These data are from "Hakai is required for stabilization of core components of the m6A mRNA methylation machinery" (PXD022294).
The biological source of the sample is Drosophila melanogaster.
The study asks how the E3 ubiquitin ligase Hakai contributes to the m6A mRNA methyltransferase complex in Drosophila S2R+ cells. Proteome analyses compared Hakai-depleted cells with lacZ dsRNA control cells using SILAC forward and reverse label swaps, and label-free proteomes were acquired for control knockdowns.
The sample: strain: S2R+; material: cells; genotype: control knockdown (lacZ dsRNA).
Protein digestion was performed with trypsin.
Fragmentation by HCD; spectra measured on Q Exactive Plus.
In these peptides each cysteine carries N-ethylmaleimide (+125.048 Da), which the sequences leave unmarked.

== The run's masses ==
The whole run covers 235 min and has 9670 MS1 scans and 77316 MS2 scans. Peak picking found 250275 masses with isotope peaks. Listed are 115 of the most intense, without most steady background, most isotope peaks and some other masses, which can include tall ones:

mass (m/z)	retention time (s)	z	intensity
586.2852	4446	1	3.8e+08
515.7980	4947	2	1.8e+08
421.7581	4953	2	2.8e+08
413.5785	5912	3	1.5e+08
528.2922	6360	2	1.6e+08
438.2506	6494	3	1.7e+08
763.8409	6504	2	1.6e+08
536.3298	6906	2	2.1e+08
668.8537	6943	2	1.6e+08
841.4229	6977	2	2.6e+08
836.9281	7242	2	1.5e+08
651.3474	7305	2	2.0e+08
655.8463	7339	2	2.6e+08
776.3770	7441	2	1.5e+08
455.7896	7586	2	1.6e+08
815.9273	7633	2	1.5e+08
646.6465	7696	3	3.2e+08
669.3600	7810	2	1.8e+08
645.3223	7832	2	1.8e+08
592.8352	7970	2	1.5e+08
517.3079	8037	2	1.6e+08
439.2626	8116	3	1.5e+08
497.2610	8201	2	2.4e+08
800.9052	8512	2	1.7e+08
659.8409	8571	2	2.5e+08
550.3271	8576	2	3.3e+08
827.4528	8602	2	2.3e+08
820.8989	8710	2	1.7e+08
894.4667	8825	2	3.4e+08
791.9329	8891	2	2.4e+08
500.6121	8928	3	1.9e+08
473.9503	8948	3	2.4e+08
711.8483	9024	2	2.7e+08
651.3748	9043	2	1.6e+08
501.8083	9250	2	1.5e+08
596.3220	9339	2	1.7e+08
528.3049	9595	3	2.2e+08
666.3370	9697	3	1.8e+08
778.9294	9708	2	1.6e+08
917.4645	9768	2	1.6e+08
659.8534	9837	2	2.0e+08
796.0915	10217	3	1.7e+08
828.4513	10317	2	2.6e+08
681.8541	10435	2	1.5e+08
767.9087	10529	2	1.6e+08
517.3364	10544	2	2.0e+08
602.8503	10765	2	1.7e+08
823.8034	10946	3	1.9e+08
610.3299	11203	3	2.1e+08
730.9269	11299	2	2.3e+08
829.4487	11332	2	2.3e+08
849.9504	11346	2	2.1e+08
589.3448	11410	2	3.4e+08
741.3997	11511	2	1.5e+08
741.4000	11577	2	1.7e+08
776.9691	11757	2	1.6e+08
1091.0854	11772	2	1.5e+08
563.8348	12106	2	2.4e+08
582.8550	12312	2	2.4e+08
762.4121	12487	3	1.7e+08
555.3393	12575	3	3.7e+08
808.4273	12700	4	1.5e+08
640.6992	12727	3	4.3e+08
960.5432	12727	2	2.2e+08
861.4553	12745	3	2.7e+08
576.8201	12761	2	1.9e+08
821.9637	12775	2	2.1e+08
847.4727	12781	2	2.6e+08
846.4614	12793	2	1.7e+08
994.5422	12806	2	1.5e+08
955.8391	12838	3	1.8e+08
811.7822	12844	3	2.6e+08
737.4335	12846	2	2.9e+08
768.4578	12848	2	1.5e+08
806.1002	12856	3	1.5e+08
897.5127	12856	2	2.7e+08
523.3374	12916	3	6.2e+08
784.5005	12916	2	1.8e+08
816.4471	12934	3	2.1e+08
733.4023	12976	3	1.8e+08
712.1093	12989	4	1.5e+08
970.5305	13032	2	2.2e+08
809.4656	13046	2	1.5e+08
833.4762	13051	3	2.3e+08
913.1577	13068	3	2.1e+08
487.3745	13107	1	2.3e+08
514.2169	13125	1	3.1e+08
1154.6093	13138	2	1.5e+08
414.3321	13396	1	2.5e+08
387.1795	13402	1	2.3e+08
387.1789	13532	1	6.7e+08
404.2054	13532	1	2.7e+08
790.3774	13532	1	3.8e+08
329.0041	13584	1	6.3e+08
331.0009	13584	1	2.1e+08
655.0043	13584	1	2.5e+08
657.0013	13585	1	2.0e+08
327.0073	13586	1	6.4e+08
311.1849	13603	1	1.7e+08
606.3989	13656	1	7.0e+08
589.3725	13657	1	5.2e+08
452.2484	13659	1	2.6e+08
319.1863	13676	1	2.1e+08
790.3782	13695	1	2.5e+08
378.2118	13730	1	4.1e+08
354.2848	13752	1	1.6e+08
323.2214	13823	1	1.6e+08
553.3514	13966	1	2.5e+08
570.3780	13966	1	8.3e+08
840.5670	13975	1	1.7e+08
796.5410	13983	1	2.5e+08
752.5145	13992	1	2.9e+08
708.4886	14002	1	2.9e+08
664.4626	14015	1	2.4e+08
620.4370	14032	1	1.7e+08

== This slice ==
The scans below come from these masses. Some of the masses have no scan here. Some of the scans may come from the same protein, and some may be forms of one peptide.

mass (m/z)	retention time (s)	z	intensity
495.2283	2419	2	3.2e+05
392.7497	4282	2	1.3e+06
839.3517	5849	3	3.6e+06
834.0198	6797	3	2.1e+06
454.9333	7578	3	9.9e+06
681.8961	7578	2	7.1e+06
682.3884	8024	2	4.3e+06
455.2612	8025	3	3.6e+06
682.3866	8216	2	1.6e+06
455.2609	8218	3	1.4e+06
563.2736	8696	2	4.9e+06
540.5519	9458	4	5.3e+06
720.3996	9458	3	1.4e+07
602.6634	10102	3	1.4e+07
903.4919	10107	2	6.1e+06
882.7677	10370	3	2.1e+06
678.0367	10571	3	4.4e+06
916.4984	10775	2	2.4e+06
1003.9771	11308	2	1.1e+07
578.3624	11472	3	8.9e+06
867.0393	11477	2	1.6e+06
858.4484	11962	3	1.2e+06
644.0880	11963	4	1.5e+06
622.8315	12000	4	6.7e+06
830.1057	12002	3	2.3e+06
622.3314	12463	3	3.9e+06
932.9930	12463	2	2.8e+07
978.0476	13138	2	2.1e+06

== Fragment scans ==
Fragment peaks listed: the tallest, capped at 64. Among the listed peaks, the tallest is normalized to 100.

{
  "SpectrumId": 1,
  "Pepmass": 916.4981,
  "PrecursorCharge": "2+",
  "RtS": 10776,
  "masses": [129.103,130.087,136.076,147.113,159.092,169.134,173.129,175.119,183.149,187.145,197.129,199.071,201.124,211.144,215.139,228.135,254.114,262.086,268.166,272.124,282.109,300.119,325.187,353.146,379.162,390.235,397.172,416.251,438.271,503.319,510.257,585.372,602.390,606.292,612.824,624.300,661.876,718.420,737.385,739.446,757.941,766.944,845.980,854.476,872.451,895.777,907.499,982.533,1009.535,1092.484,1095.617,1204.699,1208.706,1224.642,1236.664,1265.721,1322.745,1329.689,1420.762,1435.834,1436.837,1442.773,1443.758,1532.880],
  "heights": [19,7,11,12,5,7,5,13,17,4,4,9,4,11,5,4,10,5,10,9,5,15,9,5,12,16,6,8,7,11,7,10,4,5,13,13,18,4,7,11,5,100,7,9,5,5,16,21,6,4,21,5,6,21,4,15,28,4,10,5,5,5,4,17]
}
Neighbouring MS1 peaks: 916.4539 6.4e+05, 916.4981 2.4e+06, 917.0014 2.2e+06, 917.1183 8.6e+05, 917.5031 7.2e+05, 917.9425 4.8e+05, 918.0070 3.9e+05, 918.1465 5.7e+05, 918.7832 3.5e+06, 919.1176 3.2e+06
Annotation:
766.94	y15 2+
1322.75	y13
1095.62	y10
982.53	y9
129.10	y1-H2O
661.88	y13 2+
1532.88	y15
183.15	PL-CO internal
907.50	precursor-H2O 2+
390.24	y4
1265.72	y12
300.12	b3
624.30	b7
147.11	y1
379.16	b4-H2O
503.32	y5
211.14	PL internal
739.45	y7
268.17	PLG internal
854.48	y8
272.12	a3
199.07	b2
325.19	PLGG internal
845.98	y17 2+
438.27	PLGGL internal
737.39	b8
510.26	b5
130.09	y1-NH3
397.17	b4
1208.71	y11
173.13	IS-CO internal
1442.77	b14
282.11	b3-H2O
606.29	b7-H2O
1436.84	y14 13C
757.94	y15-H2O 2+
1435.83	y14
718.42	y14 2+
228.14	LGG internal
1329.69	b13
201.12	IS internal
602.39	y6
Best match: [Delta:H(2)C(2)]-DGTPLGGLIQDHVISGVK, 0.85; alternatively something unlisted, 0.15
From: DNA-directed RNA polymerase I subunit RPA1 (RpI1, P91875)

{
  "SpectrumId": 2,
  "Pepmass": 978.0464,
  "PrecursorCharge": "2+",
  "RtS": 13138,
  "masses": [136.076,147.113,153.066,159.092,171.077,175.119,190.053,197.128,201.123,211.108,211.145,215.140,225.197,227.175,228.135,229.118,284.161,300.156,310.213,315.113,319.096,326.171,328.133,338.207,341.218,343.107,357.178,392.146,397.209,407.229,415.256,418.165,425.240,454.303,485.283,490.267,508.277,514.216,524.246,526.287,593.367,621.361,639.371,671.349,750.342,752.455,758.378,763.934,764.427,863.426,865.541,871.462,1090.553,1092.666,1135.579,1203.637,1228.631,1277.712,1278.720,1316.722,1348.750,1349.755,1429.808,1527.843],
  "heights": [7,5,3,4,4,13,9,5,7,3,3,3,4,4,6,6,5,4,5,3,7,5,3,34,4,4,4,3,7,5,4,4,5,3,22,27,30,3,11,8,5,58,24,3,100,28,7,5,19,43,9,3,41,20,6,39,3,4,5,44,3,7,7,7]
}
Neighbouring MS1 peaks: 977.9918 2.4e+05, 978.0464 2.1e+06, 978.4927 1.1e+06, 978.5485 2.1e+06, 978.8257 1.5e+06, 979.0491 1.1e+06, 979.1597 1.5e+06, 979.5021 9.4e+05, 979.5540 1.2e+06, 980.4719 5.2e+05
Annotation:
750.34	y6
621.36	b6-H2O
1316.72	y11
863.43	y7
1090.55	y9
1203.64	y10
338.21	b3
508.28	b5-H2O
752.46	b7
639.37	b6
1092.67	b10
175.12	y1
524.25	y4
865.54	b8
526.29	b5
397.21	IPEG internal
201.12	LS internal
1429.81	y12
136.08	immonium Y
228.14	IN internal
310.21	a3
407.23	b4-H2O
425.24	b4
197.13	a2
227.18	IL internal
341.22	IIN internal
415.26	ILST internal
211.15	IP internal
454.30	IIIN internal
215.14	TI internal
Best match: [Gln->pyro-Glu]-QILSTIIINIIPEGYER, 0.99
From: DNA-directed RNA polymerase I subunit RPA1 (RpI1, P91875)

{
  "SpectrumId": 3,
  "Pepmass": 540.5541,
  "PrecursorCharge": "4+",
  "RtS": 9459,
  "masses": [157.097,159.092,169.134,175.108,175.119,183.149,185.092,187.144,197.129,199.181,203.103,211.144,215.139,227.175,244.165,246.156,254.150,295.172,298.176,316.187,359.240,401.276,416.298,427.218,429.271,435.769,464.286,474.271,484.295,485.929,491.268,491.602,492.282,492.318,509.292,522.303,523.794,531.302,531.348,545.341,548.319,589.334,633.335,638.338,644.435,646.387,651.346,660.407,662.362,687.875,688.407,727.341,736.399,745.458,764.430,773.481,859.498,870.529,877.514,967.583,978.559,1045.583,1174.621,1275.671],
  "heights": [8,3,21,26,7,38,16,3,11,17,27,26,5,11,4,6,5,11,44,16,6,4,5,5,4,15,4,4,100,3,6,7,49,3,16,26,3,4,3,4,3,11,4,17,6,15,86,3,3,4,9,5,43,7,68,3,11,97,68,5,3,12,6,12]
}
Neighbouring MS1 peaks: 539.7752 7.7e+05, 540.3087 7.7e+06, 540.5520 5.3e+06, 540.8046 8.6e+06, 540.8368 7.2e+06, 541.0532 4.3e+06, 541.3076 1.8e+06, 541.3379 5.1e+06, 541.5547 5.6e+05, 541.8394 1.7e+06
Annotation:
492.28	b4
298.18	PVT internal
736.40	y12 2+
638.34	y10 2+
646.39	y5
1275.67	y10
1045.58	y8
295.17	b5 2+
589.33	b5
859.50	y7
688.41	b6
745.46	y6
491.60	y12 3+ 13C
491.27	y12 3+
1174.62	y9
427.22	PVTE internal
416.30	y3
727.34	PVTEWN internal
545.34	y4
474.27	b4-H2O
464.29	a4
687.88	y11 2+
159.09	immonium W
660.41	a6
Best match: KLSYPVPVTEWNVTELRK, 0.99
From: DNA-directed RNA polymerase I subunit RPA1 (RpI1, P91875)
Likely co-fragmented peptide: TTLIEYLAR, 2+, precursor 540.31. Ions: y1 175.12, b2 203.10, y2 246.16, b3 316.19, y3 359.24, b4 429.27, y4 522.30, y5 651.35, y6 764.43, y7 877.51, y8 978.56

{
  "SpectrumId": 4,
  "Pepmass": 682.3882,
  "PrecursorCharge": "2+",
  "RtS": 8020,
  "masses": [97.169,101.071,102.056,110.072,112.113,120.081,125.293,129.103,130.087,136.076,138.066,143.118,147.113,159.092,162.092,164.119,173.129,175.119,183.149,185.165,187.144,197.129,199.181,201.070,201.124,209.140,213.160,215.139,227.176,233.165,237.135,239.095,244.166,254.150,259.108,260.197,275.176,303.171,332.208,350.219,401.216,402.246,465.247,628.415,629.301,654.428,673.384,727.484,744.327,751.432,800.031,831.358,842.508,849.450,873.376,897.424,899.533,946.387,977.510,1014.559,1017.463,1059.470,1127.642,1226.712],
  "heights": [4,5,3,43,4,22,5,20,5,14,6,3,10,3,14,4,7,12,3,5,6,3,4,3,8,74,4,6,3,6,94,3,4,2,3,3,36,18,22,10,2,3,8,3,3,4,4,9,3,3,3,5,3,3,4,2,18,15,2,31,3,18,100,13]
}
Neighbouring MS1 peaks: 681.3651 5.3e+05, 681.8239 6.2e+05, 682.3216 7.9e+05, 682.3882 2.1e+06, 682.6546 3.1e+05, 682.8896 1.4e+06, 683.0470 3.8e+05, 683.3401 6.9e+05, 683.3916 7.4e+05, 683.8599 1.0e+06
Annotation:
1127.64	y10
237.14	b2
209.14	a2
110.07	immonium H
1014.56	y9
332.21	b3-H2O
899.53	y8
1226.71	y11
175.12	y1
350.22	b3
727.48	y6
465.25	b4
185.17	VL-CO internal
213.16	VL internal
673.38	precursor-H2O 2+
199.18	LL-CO internal
628.42	y5
849.45	b8
227.18	LL internal
402.25	y3
842.51	y7
Best match: HVLN[Deamidated]GDVLLLNR, 0.99
From: DNA-directed RNA polymerase I subunit RPA1 (RpI1, P91875)

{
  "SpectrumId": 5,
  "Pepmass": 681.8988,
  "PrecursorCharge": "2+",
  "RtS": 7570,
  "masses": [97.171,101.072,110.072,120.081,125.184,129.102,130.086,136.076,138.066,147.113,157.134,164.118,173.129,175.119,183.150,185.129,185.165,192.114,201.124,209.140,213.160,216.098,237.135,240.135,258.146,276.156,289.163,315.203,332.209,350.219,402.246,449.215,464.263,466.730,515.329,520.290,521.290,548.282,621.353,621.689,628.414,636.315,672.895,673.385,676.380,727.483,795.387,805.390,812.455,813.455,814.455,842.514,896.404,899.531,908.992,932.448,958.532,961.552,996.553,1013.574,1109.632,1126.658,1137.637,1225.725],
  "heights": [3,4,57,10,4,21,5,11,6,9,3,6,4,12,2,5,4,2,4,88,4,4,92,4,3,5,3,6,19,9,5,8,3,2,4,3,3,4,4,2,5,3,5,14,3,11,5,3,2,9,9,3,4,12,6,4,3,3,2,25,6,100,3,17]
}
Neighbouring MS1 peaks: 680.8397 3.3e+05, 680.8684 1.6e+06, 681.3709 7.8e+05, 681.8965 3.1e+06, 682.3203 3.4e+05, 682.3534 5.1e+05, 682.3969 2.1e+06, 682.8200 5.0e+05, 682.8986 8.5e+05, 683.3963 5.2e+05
Compared with scan 4, this peptide measures about 0.98 Da lighter. The peaks in common include that scan's b2, b3, y1, y3, y5, y6, y7 and y8. Shifted by that mass: scan 4's b4 to 464.26, y9 to 1013.57, y10 to 1126.66, y11 to 1225.73.
Annotation:
1126.66	y10
237.14	b2
209.14	a2
110.07	immonium H
1013.57	y9
332.21	b3-H2O
1225.73	y11
673.39	precursor-NH3 2+
899.53	y8
175.12	y1
727.48	y6
350.22	b3
1109.63	y10-NH3
672.90	precursor-H2O 2+
402.25	y3
628.41	y5
515.33	y4
185.17	VL-CO internal
213.16	VL internal
842.51	y7
464.26	b4
289.16	y2
961.55	b9
636.32	b6
996.55	y9-NH3
Best match: HVLNGDVLLLNR, 0.99
From: DNA-directed RNA polymerase I subunit RPA1 (RpI1, P91875)

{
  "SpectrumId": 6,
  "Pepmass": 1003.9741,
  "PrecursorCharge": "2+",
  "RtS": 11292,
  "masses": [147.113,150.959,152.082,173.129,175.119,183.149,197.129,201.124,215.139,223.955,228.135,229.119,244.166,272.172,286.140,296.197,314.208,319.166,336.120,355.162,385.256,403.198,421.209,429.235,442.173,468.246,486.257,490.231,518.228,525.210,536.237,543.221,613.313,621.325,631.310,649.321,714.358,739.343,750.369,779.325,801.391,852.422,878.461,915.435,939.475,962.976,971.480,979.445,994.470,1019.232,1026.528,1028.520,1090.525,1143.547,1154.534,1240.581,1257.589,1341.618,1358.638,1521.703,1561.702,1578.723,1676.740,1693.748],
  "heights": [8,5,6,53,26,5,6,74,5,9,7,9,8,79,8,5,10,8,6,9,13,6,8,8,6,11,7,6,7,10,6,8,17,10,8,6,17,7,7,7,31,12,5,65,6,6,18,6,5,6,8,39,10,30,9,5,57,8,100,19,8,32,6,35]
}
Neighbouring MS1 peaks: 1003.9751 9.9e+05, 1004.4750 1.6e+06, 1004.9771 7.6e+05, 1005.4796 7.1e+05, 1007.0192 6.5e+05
Annotation:
1358.64	y11
272.17	y2
201.12	b2
915.44	y7
1257.59	y10
173.13	a2
1028.52	y8
1693.75	y14
1578.72	y13
801.39	y6
1143.55	y9
175.12	y1
1521.70	y12
714.36	y5
613.31	y4
385.26	y3
468.25	b5-H2O
314.21	b3
621.33	a6
229.12	LD internal
286.14	LDG internal
1341.62	y11-NH3
631.31	b6-H2O
1561.70	y13-NH3
429.24	b4
228.14	IN internal
486.26	b5
750.37	b7
649.32	b6
979.45	b9
336.12	DGY internal
296.20	b3-H2O
Best match: SLLDGYTNDINSTCLPR, 0.99
From: DNA-directed RNA polymerase I subunit RPA1 (RpI1, P91875)

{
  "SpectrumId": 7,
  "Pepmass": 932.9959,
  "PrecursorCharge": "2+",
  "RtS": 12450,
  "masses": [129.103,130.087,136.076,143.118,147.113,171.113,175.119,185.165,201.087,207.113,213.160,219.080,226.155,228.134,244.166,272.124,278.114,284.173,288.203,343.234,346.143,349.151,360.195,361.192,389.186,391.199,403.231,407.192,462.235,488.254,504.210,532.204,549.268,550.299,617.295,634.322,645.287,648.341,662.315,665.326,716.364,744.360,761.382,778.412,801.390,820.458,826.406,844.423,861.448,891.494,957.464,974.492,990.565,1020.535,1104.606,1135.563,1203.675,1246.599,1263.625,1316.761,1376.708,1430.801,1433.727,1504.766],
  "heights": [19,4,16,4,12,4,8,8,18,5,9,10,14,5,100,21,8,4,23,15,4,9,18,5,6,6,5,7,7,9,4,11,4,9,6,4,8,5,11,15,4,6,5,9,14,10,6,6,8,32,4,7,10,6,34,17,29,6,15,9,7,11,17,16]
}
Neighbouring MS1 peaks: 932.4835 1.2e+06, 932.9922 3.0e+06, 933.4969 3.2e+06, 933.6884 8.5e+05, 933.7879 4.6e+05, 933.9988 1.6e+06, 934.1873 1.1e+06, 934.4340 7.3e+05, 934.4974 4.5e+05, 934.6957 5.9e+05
Annotation:
244.17	y2
1104.61	y10
891.49	y8
1203.68	y11
272.12	b3
129.10	y1-H2O
201.09	b2
136.08	immonium Y
343.23	y3
226.16	y2-H2O
147.11	y1
662.32	b6
532.20	b5-NH3
1430.80	y13
820.46	y7
990.57	y9
349.15	AYN internal
1316.76	y12
213.16	LV internal
185.17	LV-CO internal
645.29	b6-NH3
278.11	YN internal
974.49	b9
462.24	AYNL internal
744.36	b7-NH3
1246.60	b12
391.20	YNL internal
228.13	NL internal
761.38	b7
130.09	y1-NH3
143.12	VA-CO internal
634.32	a6
957.46	b9-NH3
171.11	VA internal
Best match: AEAYNLVNVASNYLVPK, 0.99
From: DNA-directed RNA polymerase I subunit RPA1 (RpI1, P91875)

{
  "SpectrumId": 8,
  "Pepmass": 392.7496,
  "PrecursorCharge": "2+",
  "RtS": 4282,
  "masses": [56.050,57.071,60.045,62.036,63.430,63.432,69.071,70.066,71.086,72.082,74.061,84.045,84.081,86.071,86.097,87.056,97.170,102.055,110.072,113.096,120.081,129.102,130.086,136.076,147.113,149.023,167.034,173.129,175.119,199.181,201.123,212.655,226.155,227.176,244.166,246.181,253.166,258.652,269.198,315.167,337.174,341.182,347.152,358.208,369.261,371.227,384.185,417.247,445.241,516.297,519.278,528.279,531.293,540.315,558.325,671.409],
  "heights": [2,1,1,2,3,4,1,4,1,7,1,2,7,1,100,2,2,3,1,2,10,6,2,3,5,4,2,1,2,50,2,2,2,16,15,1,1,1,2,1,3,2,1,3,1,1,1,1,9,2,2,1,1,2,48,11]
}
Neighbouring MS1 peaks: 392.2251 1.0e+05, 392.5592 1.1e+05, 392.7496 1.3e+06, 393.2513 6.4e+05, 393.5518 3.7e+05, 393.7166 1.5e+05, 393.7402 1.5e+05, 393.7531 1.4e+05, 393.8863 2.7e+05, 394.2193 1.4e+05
Annotation:
86.10	immonium L/I
199.18	a2
558.33	y5
227.18	b2
244.17	y2
671.41	y6
445.24	y4
84.08	immonium K-NH3
129.10	y1-H2O
147.11	y1
70.07	immonium P
358.21	y3
130.09	y1-NH3
87.06	immonium N
540.32	y5-H2O
341.18	y3-NH3
201.12	LS internal
226.16	y2-H2O
173.13	LS-CO internal
60.05	immonium S
315.17	LSN internal
Best match: LLLSNPK, 0.99
From: DNA-directed RNA polymerase I subunit RPA1 (RpI1, P91875)

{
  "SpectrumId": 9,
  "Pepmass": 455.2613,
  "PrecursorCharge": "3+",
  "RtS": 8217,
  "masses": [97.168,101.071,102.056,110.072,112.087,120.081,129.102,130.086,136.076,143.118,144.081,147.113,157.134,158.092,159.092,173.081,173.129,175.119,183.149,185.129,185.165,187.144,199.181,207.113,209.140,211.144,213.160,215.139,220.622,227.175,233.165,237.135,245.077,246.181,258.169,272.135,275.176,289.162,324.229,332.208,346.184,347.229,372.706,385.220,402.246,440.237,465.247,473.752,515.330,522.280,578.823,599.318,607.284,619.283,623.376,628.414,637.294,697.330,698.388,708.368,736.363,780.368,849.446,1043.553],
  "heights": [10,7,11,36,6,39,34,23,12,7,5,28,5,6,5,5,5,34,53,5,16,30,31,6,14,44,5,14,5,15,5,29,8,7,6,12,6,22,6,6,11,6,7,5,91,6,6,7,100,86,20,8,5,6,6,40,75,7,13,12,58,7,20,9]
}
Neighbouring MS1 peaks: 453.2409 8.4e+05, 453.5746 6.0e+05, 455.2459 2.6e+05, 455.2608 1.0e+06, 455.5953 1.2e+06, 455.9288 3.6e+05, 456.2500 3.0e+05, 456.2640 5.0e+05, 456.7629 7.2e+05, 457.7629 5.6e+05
Same neutral mass as scan 4, in a different charge state, but 3 min later. The peaks in common include scan 4's b2, b4, b8, y1, y3 and y5.
Annotation:
515.33	y4
402.25	y3
637.29	b6
736.36	b7
628.41	y5
110.07	immonium H
175.12	y1
199.18	LL-CO internal
237.14	b2
289.16	y2
849.45	b8
185.17	VL-CO internal
227.18	LL internal
209.14	a2
708.37	a7
272.14	y2-NH3
258.17	y4 2+
158.09	y1-NH3
465.25	b4
619.28	b6-H2O
332.21	b3-H2O
112.09	immonium R-NH3
385.22	y3-NH3
213.16	VL internal
Best match: HVLN[Deamidated]GDVLLLNR, 0.98
From: DNA-directed RNA polymerase I subunit RPA1 (RpI1, P91875)

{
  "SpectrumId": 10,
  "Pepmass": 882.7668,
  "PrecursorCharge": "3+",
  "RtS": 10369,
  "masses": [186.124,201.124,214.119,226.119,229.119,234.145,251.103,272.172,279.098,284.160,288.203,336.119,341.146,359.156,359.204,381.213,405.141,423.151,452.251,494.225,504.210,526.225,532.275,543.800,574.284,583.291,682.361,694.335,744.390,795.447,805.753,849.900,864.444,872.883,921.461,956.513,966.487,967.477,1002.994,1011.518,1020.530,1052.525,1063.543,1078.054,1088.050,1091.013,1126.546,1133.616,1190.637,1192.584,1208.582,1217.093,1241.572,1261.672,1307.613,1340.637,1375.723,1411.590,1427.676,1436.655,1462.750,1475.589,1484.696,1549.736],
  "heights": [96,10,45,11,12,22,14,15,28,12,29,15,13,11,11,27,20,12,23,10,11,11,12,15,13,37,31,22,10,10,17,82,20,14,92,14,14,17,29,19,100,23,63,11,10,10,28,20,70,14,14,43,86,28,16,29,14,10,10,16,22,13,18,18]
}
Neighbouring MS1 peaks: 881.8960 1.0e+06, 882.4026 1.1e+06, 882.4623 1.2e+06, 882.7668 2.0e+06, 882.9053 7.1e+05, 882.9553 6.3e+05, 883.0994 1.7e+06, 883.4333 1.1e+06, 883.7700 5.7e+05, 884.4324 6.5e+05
Annotation:
186.12	a2
1063.54	y9
214.12	b2
1217.09	y23 2+
1002.99	y18 2+
1052.53	y19 2+
1549.74	y13
967.48	y17 2+
1307.61	y11
1436.66	y12
1208.58	y23-NH3 2+
966.49	y8
1192.58	y10
532.28	y9 2+
526.23	b6-NH3
1088.05	y20 2+
Best match: NVGNSAVAAALELEDEPPHDELVEK, 0.90
From: DNA-directed RNA polymerase I subunit RPA1 (RpI1, P91875)

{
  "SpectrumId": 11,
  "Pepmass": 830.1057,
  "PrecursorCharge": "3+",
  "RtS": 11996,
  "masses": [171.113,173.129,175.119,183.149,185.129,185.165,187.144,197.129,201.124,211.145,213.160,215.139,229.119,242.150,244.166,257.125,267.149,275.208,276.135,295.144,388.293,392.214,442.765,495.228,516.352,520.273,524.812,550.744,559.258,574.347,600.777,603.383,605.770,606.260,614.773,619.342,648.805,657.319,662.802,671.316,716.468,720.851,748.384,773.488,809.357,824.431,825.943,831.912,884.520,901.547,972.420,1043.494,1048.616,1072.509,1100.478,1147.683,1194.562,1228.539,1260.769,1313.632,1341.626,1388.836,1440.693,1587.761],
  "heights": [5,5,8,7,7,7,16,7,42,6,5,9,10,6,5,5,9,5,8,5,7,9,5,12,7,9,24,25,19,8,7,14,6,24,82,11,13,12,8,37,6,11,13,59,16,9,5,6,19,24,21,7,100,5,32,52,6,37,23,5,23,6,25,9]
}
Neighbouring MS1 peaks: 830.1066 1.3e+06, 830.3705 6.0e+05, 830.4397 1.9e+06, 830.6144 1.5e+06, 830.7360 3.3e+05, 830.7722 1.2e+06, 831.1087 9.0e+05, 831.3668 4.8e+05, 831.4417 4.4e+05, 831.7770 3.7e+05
Annotation:
1048.62	y9
614.77	b9 2+
773.49	y7
1147.68	y10
201.12	LS internal
671.32	b10 2+
1228.54	b9
1100.48	b8
550.74	b8 2+
1440.69	b11
606.26	b9-NH3 2+
524.81	y9 2+
901.55	y8
1341.63	b10
1260.77	y11
972.42	b7
884.52	y8-NH3
809.36	b6
603.38	y5
720.85	b11 2+
824.43	precursor-NH3 3+
1587.76	b12
267.15	a2
574.35	y10 2+
276.14	FQ internal
662.80	b10-NH3 2+
185.17	LV-CO internal
388.29	y3
516.35	y4
716.47	y6
242.15	QL internal
1388.84	y12
605.77	b9-H2O 2+
295.14	b2
442.77	y8-NH3 2+
275.21	y2
257.13	QQ internal
213.16	LV internal
173.13	LS-CO internal
1313.63	a10
171.11	GL internal
Best match: FFNREDYQQLVFQGLSQLKK, 0.99
From: DNA-directed RNA polymerase I subunit RPA1 (RpI1, P91875)

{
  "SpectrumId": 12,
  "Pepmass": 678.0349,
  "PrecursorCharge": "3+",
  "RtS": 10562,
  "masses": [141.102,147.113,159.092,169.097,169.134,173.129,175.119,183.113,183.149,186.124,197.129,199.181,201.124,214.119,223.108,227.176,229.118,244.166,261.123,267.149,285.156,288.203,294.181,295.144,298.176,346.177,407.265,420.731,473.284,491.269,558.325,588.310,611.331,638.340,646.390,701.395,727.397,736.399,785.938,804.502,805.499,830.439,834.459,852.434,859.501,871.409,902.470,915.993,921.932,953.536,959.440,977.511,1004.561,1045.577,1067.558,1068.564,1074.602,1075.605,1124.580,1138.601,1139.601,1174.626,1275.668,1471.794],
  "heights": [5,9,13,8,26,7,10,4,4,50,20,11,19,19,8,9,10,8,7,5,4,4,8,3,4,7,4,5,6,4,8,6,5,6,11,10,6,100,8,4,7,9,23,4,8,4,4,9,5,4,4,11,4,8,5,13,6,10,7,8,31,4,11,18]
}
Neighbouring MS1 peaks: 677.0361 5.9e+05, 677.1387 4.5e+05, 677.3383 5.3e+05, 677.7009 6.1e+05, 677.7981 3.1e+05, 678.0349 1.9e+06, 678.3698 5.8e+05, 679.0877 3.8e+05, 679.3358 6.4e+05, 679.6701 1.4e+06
Annotation:
736.40	y12 2+
186.12	NV-CO internal
169.13	PV-CO internal
834.46	y14 2+
197.13	PV internal
201.12	b2
214.12	NV internal
1471.79	y12
159.09	immonium W
1275.67	y10
646.39	y5
147.11	y1
915.99	y15 2+
1045.58	y8
785.94	y13 2+
294.18	PVP internal
859.50	y7
173.13	a2
261.12	YP internal
346.18	b3-H2O
638.34	y10 2+
727.40	y12-H2O 2+
183.11	b2-H2O
1174.63	y9
298.18	PVT internal
Best match: LSYPVPVTEWNVTELRK at M+1, 0.99
From: DNA-directed RNA polymerase I subunit RPA1 (RpI1, P91875)

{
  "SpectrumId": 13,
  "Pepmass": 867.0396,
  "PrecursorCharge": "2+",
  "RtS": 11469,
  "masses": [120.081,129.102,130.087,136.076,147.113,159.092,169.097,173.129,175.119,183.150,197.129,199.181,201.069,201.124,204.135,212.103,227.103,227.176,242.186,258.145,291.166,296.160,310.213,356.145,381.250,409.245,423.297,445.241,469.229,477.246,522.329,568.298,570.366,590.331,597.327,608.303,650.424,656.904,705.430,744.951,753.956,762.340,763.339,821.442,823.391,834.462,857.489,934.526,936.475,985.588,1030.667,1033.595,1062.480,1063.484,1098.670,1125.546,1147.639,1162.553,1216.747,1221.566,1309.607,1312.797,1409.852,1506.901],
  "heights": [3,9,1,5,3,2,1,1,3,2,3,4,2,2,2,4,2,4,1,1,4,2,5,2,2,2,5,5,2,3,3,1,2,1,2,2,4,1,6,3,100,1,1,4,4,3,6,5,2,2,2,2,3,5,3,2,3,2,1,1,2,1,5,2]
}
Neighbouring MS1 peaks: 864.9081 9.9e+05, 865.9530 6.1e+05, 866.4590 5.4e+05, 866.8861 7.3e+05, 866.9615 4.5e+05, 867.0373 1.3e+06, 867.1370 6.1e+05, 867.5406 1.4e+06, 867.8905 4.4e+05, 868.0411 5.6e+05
Annotation:
753.96	y14 2+
129.10	y1-H2O
705.43	y13 2+
857.49	y8
1409.85	y13
650.42	PPTILK internal
227.18	b2
199.18	a2
291.17	y3
744.95	y14-H2O 2+
1098.67	y10
477.25	y4
147.11	y1
522.33	b5
409.25	LPPT internal
204.14	y2
985.59	y9
1506.90	y14
159.09	immonium W
381.25	PAVL internal
296.16	PPT internal
130.09	y1-NH3
656.90	y12 2+
590.33	y5
169.10	PA internal
1312.80	y12
242.19	LK internal
Best match: LLPPTILKPAVLWSGK, 0.99
From: DNA-directed RNA polymerase I subunit RPA1 (RpI1, P91875)

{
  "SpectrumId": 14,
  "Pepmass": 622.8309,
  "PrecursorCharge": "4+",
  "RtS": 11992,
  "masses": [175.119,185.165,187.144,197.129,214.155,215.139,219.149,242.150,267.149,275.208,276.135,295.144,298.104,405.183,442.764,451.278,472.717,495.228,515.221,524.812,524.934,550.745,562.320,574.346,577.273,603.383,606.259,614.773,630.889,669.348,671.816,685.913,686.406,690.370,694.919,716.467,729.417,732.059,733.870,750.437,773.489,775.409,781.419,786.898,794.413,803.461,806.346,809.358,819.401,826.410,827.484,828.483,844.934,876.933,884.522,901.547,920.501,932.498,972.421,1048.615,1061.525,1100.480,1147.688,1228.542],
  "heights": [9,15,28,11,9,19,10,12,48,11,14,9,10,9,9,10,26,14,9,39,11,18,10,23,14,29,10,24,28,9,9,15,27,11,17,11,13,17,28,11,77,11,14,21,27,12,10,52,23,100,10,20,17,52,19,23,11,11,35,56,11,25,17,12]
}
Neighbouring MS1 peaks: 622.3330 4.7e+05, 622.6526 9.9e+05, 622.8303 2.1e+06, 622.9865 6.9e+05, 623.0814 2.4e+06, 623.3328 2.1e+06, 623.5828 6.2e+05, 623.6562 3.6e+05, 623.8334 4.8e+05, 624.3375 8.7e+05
The same neutral mass as scan 11, at another charge and at about the same time. Shared peaks include that scan's y5, y6, y7, y8, y9, y9 2+, y10 and y10 2+.
Annotation:
773.49	y7
1048.62	y9
809.36	b6
267.15	a2
524.81	y9 2+
972.42	b7
603.38	y5
630.89	y11 2+
686.41	y12-NH3 2+
1100.48	b8
614.77	b9 2+
574.35	y10 2+
901.55	y8
884.52	y8-NH3
550.75	b8 2+
732.06	y18 3+
694.92	y12 2+
1147.69	y10
685.91	y12-H2O 2+
276.14	FQ internal
1228.54	b9
242.15	QL internal
716.47	y6
750.44	y13-NH3 2+
275.21	y2
606.26	b9-NH3 2+
451.28	y8 2+
405.18	b6 2+
214.16	QL-CO internal
442.76	y8-NH3 2+
515.22	NRED internal
295.14	b2
Best match: FFNREDYQQLVFQGLSQLKK, 0.99
From: DNA-directed RNA polymerase I subunit RPA1 (RpI1, P91875)

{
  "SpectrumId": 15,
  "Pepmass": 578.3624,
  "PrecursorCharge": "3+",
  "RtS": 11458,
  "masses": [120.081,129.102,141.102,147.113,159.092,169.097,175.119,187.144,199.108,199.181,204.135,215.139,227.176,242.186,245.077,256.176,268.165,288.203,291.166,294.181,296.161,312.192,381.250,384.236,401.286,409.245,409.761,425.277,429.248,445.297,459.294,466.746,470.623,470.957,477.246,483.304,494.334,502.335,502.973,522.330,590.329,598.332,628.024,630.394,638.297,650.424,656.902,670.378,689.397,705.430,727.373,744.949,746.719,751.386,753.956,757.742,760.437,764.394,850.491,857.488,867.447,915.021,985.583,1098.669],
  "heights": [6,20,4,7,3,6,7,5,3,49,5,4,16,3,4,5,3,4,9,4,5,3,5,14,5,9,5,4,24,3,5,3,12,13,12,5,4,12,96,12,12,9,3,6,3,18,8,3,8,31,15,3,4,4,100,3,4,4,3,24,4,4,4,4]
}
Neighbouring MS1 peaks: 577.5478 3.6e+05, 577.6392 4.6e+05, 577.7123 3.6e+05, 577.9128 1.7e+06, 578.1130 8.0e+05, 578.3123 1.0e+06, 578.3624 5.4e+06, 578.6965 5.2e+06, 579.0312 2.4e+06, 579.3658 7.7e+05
Same neutral mass as scan 13, at another charge and at about the same time. Recurring here: scan 13's y4, y5, y8, y9, y10, y12 2+, y13 2+ and y14 2+.
Annotation:
753.96	y14 2+
502.97	y14 3+
199.18	a2
705.43	y13 2+
429.25	y8 2+
857.49	y8
129.10	y1-H2O
650.42	PPTILK internal
227.18	b2
470.96	y13 3+ 13C
522.33	b5
477.25	y4
470.62	y13 3+
590.33	y5
409.25	LPPT internal
291.17	y3
656.90	y12 2+
689.40	y6
147.11	y1
169.10	PA internal
204.14	y2
187.14	TI-CO internal
381.25	PAVL internal
296.16	PPT internal
760.44	y7
141.10	PA-CO internal
985.58	y9
1098.67	y10
494.33	a5
294.18	PTI-H2O internal
215.14	TI internal
425.28	PTIL internal
312.19	PTI internal
199.11	PT internal
744.95	y14-H2O 2+
159.09	immonium W
268.17	PAV internal
242.19	LK internal
Best match: LLPPTILKPAVLWSGK, 0.99
From: DNA-directed RNA polymerase I subunit RPA1 (RpI1, P91875)

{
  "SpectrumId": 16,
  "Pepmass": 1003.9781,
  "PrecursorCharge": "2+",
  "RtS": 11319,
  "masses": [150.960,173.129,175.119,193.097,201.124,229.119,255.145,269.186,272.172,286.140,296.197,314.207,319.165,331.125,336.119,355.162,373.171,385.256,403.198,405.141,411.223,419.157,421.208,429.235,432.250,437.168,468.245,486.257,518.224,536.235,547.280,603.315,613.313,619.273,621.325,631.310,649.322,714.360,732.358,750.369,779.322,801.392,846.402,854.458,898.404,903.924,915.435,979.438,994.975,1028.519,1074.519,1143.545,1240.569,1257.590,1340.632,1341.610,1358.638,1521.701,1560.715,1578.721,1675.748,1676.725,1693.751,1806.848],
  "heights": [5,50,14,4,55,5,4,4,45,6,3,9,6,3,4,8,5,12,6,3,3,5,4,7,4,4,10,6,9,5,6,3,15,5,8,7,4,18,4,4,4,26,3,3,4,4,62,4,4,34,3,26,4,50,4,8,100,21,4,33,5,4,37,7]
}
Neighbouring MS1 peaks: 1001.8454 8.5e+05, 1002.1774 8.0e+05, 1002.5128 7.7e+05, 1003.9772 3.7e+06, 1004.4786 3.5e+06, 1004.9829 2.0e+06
Same precursor as scan 6 and at about the same time. The peaks in common include that scan's y7, y8, y9, y10, y11, y12, y13 and y14.
Annotation:
1358.64	y11
915.44	y7
201.12	b2
173.13	a2
1257.59	y10
272.17	y2
1693.75	y14
1028.52	y8
1578.72	y13
1143.55	y9
801.39	y6
1521.70	y12
714.36	y5
613.31	y4
175.12	y1
385.26	y3
468.25	b5-H2O
314.21	b3
621.33	a6
1341.61	y11-NH3
631.31	b6-H2O
1806.85	y15
429.24	b4
486.26	b5
286.14	LDG internal
229.12	LD internal
1675.75	y14-H2O
1676.73	y14-NH3
979.44	b9
649.32	b6
898.40	y7-NH3
1560.72	y13-H2O
732.36	b7-H2O
437.17	DGYT internal
994.98	precursor-H2O 2+
336.12	DGY internal
255.15	y2-NH3
750.37	b7
903.92	y15 2+
1340.63	y11-H2O
1240.57	y10-NH3
411.22	b4-H2O
296.20	b3-H2O
846.40	b8-H2O
331.13	TND internal
1074.52	b10-H2O
Best match: SLLDGYTNDINSTCLPR, 0.99
From: DNA-directed RNA polymerase I subunit RPA1 (RpI1, P91875)

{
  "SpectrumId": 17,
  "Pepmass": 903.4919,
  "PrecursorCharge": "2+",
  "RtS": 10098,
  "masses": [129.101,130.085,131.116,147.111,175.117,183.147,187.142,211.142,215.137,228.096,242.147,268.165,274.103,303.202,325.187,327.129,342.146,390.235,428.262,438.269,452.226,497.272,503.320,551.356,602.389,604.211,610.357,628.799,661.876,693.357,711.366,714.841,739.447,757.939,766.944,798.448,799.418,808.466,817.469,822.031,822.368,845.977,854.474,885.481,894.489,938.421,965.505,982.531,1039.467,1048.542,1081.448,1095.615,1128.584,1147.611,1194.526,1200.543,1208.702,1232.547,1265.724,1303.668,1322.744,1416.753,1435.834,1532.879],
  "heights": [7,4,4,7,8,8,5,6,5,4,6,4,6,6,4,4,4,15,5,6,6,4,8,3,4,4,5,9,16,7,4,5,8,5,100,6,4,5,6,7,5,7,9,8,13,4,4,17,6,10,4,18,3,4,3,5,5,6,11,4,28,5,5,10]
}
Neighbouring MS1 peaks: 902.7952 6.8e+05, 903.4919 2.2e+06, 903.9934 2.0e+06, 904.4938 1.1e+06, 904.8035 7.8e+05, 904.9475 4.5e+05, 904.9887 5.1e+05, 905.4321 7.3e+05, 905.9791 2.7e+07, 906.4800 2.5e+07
Compared with scan 1, the neutral mass is about 26.01 Da lighter. Recurring here: that scan's y11, y12, y13, y13 2+, y14, y15, y15 2+ and y17 2+. Moved by the same mass: scan 1's b3 to 274.10, b8 to 711.37, b13 to 1303.67, b14 to 1416.75.
Annotation:
766.94	y15 2+
1322.74	y13
1095.62	y10
982.53	y9
661.88	y13 2+
390.24	y4
894.49	precursor-H2O 2+
1265.72	y12
1532.88	y15
854.47	y8
503.32	y5
739.45	y7
693.36	b8-H2O
147.11	y1
845.98	y17 2+
817.47	y16 2+
438.27	PLGGL internal
274.10	b3
303.20	y3
1435.83	y14
808.47	y16-H2O 2+
1208.70	y11
757.94	y15-H2O 2+
1416.75	b14
711.37	b8
268.17	PLG internal
1303.67	b13
965.51	y9-NH3
602.39	y6
325.19	PLGG internal
130.09	y1-NH3
551.36	PLGGLI internal
Best match: DGTPLGGLIQDHVISGVK, 0.99
From: DNA-directed RNA polymerase I subunit RPA1 (RpI1, P91875)

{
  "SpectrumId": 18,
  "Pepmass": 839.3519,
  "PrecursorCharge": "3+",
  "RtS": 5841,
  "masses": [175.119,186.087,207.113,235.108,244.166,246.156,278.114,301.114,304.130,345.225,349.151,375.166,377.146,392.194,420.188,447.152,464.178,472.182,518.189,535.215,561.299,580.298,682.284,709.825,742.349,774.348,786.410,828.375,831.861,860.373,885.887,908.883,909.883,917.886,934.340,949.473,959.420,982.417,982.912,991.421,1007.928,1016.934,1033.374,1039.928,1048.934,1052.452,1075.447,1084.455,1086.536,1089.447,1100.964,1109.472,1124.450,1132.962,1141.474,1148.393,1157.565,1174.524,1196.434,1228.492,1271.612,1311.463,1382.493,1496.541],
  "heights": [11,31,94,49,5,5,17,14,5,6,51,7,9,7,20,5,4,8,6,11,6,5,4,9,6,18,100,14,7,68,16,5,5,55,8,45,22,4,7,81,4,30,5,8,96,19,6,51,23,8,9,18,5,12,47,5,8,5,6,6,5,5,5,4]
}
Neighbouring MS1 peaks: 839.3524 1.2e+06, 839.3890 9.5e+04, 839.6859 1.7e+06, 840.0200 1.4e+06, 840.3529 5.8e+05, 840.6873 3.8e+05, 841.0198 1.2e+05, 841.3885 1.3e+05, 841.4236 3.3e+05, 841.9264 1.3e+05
Annotation:
786.41	y7
1048.93	y18 2+
207.11	a2
991.42	y17 2+
860.37	y15 2+
917.89	y16 2+
349.15	b3
1084.46	y19 2+
235.11	b2
1141.47	y20 2+
949.47	y8
186.09	NA internal
1016.93	y18-CH4SO 2+
1086.54	y9
959.42	y17-CH4SO 2+
420.19	b4
1052.45	y19-CH4SO 2+
774.35	y13 2+
1109.47	y20-CH4SO 2+
278.11	YN internal
885.89	y16-CH4SO 2+
828.38	y15-CH4SO 2+
301.11	NAD internal
1132.96	y20-NH3 2+
175.12	y1
535.22	b5
709.83	y12 2+
1157.57	y10
1039.93	y18-H2O 2+
392.19	a4
831.86	y14 2+
982.91	y17-NH3 2+
345.23	y3
561.30	y5
518.19	b5-NH3
1075.45	y19-H2O 2+
742.35	y13-CH4SO 2+
246.16	y2
1271.61	y11
908.88	y16-H2O 2+
682.28	b6
464.18	YNAD internal
982.42	y17-H2O 2+
Best match: AYNADFDGDEM[Oxidation]NAHYPQSEVAR, 0.99
From: DNA-directed RNA polymerase I subunit RPA1 (RpI1, P91875)

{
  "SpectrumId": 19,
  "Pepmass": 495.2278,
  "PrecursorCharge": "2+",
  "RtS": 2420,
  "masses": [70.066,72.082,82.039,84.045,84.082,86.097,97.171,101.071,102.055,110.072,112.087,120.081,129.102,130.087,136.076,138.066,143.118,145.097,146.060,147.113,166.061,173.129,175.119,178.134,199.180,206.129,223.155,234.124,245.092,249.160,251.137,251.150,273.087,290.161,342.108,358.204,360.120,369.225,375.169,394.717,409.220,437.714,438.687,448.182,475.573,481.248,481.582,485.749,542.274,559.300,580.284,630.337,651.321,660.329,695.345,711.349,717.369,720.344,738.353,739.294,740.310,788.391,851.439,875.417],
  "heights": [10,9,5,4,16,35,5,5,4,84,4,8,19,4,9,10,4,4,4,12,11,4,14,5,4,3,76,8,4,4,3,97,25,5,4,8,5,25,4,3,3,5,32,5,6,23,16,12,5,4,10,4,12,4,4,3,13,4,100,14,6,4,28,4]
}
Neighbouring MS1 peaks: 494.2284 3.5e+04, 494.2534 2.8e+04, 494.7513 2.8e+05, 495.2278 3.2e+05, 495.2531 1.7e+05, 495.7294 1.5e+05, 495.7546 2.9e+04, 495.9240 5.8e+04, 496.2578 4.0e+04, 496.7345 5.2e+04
Annotation:
251.15	b2
110.07	immonium H
223.16	a2
86.10	immonium L/I
438.69	y6 2+
129.10	y1-H2O
84.08	immonium K-NH3
147.11	y1
136.08	immonium Y
130.09	y1-NH3
375.17	y2
Best match: LHYSNCK, 0.95
From: DNA-directed RNA polymerase I subunit RPA1 (RpI1, P91875)
Likely co-fragmented peptide: HLSAGGGFSR, 2+, precursor 494.75. Ions: y1 175.12, b4 409.22, b7 580.28, y7 651.32, y8 738.35, y9 851.44

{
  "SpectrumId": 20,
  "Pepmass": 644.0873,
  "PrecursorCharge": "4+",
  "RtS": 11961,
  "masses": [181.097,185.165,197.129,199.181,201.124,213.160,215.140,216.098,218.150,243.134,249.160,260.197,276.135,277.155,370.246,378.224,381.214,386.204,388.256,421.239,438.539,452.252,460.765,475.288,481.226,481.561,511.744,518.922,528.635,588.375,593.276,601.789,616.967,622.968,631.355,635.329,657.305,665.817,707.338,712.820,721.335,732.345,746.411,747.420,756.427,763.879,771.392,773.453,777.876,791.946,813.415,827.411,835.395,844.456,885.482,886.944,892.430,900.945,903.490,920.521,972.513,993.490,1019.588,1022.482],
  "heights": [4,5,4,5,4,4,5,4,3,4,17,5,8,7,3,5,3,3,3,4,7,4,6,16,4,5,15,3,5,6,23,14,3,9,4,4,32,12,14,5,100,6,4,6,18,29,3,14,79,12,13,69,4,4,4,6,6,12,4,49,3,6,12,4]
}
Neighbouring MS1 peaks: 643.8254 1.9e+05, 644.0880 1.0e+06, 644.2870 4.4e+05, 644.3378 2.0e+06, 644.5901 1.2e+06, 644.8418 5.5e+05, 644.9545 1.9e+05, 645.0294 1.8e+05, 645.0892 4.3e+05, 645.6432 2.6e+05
Annotation:
721.34	b11 2+
777.88	b12 2+
827.41	b13 2+
920.52	y8
657.31	b10 2+
593.28	b9 2+
756.43	y7-NH3
475.29	y4
511.74	b8 2+
773.45	y7
900.95	b14 2+
1019.59	y9
276.14	FQ internal
438.54	b10 3+
993.49	b16 2+
460.77	y8 2+
588.38	y5
892.43	b14-NH3 2+
378.22	y7-H2O 2+
481.56	b11 3+ 13C
185.17	LV-CO internal
260.20	y2
712.82	b11-NH3 2+
481.23	b11 3+
213.16	LV internal
201.12	LS internal
1022.48	b8
452.25	y8-NH3 2+
903.49	y8-NH3
216.10	SQ internal
386.20	QGLS internal
370.25	y3-H2O
388.26	y3
518.92	b12 3+
Best match: GRFFNREDYQQLVFQGLSQLK, 0.99
From: DNA-directed RNA polymerase I subunit RPA1 (RpI1, P91875)

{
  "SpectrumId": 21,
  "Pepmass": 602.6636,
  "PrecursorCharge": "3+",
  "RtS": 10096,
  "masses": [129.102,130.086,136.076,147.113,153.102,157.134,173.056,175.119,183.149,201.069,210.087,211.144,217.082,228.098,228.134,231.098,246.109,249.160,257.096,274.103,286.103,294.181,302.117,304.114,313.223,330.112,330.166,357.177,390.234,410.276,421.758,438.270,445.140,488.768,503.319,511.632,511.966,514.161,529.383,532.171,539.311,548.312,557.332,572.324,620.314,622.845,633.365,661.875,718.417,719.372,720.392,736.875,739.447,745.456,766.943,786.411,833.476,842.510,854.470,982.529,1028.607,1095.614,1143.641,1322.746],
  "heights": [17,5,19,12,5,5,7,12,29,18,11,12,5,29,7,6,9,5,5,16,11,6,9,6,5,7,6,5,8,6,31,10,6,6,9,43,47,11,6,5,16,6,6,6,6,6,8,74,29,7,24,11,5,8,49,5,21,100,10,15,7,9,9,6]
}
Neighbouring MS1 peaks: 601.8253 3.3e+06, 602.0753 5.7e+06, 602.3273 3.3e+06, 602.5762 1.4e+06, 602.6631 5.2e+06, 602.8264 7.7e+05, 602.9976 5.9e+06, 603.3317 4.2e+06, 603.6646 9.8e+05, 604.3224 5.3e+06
The same neutral mass as scan 17, at another charge and at about the same time. Shared peaks include that scan's y5, y7, y8, y9, y10, y13, y13 2+ and y15 2+.
Annotation:
661.88	y13 2+
766.94	y15 2+
511.97	y15 3+ 13C
511.63	y15 3+
718.42	y14 2+
129.10	y1-H2O
539.31	y10-H2O 2+
274.10	b3
982.53	y9
147.11	y1
438.27	PLGGL internal
854.47	y8
246.11	a3
1095.61	y10
503.32	y5
390.23	y4
633.37	y12 2+
173.06	b2
228.13	LGG internal
1322.75	y13
548.31	y10 2+
739.45	y7
357.18	IQD internal
130.09	y1-NH3
Best match: DGTPLGGLIQDHVISGVK, 0.99
From: DNA-directed RNA polymerase I subunit RPA1 (RpI1, P91875)

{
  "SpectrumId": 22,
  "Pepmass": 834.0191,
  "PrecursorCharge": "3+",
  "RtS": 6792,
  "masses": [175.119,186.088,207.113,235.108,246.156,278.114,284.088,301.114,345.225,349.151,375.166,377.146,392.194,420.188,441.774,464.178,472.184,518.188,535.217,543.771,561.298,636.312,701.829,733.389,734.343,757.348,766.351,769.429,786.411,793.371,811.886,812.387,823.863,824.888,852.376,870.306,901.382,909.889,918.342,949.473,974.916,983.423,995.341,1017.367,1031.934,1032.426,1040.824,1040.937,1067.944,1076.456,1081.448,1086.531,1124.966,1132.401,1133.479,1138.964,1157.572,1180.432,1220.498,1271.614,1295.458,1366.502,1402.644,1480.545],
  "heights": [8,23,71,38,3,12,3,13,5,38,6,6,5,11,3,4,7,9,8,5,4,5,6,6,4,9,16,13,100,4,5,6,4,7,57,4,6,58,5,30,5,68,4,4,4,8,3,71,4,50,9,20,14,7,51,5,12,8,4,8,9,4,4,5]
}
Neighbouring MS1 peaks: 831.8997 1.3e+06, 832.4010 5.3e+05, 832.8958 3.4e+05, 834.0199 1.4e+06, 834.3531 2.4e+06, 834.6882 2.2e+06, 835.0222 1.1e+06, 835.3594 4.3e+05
Against scan 18, this peptide measures about 16.00 Da lighter. Shared peaks include scan 18's y2, y3, y5, y7, y8, y9, y10 and y11. Moved by the same mass, divided by the ion's charge: scan 18's y12 2+ to 701.83, y13 2+ to 766.35, y14 2+ to 823.86, y15 2+ to 852.38, y16 2+ to 909.89.
Annotation:
786.41	y7
207.11	a2
1040.94	y18 2+
983.42	y17 2+
909.89	y16 2+
852.38	y15 2+
1133.48	y20 2+
1076.46	y19 2+
235.11	b2
349.15	b3
949.47	y8
186.09	NA internal
1086.53	y9
766.35	y13 2+
1124.97	y20-NH3 2+
301.11	NAD internal
1157.57	y10
278.11	YN internal
420.19	b4
518.19	b5-NH3
757.35	y13-H2O 2+
1271.61	y11
175.12	y1
1032.43	y18-NH3 2+
535.22	b5
701.83	y12 2+
901.38	y16-NH3 2+
974.92	y17-NH3 2+
345.23	y3
543.77	y9 2+
636.31	y11 2+
392.19	a4
823.86	y14 2+
1031.93	y18-H2O 2+
1067.94	y19-NH3 2+
464.18	YNAD internal
561.30	y5
1402.64	y12
246.16	y2
Best match: AYNADFDGDEMNAHYPQSEVAR, 0.99
From: DNA-directed RNA polymerase I subunit RPA1 (RpI1, P91875)

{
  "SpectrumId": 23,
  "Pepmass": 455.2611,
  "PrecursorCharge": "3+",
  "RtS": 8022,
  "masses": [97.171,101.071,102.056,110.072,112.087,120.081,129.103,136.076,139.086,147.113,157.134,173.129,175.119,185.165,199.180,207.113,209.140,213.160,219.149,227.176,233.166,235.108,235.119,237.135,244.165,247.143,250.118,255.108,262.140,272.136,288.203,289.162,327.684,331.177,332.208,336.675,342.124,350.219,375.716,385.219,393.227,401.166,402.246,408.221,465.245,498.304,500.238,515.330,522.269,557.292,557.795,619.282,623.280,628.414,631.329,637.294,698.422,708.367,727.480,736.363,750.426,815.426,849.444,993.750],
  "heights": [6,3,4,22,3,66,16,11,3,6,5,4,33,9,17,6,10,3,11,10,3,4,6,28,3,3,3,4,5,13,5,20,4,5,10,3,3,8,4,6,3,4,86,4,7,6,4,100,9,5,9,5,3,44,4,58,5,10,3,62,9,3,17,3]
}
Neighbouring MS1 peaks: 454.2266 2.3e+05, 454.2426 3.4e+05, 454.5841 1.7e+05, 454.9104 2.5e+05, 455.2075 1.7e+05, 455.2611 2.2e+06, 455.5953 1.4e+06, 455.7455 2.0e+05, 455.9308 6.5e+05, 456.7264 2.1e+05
Same neutral mass as scan 4, in a different charge state and at about the same time. Shared peaks include that scan's b2, b3, b4, b8, y1, y3, y5 and y6.
Annotation:
515.33	y4
402.25	y3
736.36	b7
637.29	b6
628.41	y5
175.12	y1
237.14	b2
110.07	immonium H
289.16	y2
199.18	LL-CO internal
849.44	b8
272.14	y2-NH3
332.21	b3-H2O
227.18	LL internal
209.14	a2
708.37	a7
185.17	VL-CO internal
522.27	b5
350.22	b3
465.25	b4
498.30	y4-NH3
385.22	y3-NH3
619.28	b6-H2O
401.17	LN[Deamidated]GD internal
213.16	VL internal
112.09	immonium R-NH3
727.48	y6
Best match: HVLN[Deamidated]GDVLLLNR, 0.99
From: DNA-directed RNA polymerase I subunit RPA1 (RpI1, P91875)

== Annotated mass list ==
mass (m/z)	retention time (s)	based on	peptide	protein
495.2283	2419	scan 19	LHYSNCK	RpI1
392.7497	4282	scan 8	LLLSNPK	RpI1
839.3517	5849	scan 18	AYNADFDGDEM[Oxidation]NAHYPQSEVAR	RpI1
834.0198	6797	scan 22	AYNADFDGDEMNAHYPQSEVAR	RpI1
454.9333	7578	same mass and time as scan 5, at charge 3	HVLNGDVLLLNR	RpI1
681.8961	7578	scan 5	HVLNGDVLLLNR	RpI1
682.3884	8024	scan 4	HVLN[Deamidated]GDVLLLNR	RpI1
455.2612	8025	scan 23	HVLN[Deamidated]GDVLLLNR	RpI1
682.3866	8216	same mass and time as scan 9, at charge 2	HVLN[Deamidated]GDVLLLNR	RpI1
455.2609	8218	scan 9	HVLN[Deamidated]GDVLLLNR	RpI1
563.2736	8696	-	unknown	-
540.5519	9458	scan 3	KLSYPVPVTEWNVTELRK	RpI1
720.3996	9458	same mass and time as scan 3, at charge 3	KLSYPVPVTEWNVTELRK	RpI1
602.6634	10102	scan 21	DGTPLGGLIQDHVISGVK	RpI1
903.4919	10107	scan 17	DGTPLGGLIQDHVISGVK	RpI1
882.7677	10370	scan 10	NVGNSAVAAALELEDEPPHDELVEK	RpI1
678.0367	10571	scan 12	LSYPVPVTEWNVTELRK at M+1	RpI1
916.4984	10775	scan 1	[Delta:H(2)C(2)]-DGTPLGGLIQDHVISGVK	RpI1
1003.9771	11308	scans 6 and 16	SLLDGYTNDINSTCLPR	RpI1
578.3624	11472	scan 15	LLPPTILKPAVLWSGK	RpI1
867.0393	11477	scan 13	LLPPTILKPAVLWSGK	RpI1
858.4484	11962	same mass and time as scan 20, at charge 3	GRFFNREDYQQLVFQGLSQLK	RpI1
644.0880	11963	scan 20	GRFFNREDYQQLVFQGLSQLK	RpI1
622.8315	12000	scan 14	FFNREDYQQLVFQGLSQLKK	RpI1
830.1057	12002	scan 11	FFNREDYQQLVFQGLSQLKK	RpI1
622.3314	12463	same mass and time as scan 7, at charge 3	AEAYNLVNVASNYLVPK	RpI1
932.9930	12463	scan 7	AEAYNLVNVASNYLVPK	RpI1
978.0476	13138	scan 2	[Gln->pyro-Glu]-QILSTIIINIIPEGYER	RpI1

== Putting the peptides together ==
- Scans 1, 2, 3, 4, 5, 6, 7, 8, 9, 10, 11, 12, 13, 14, 15, 16, 17, 18, 19, 20, 21, 22 and 23: 14 peptides of DNA-directed RNA polymerase I subunit RPA1 (RpI1, P91875). These scans cover residues 447-464, 503-509, 518-529, 554-617, 622-643, 647-679, 800-824 and 845-861 of its 1642 residues.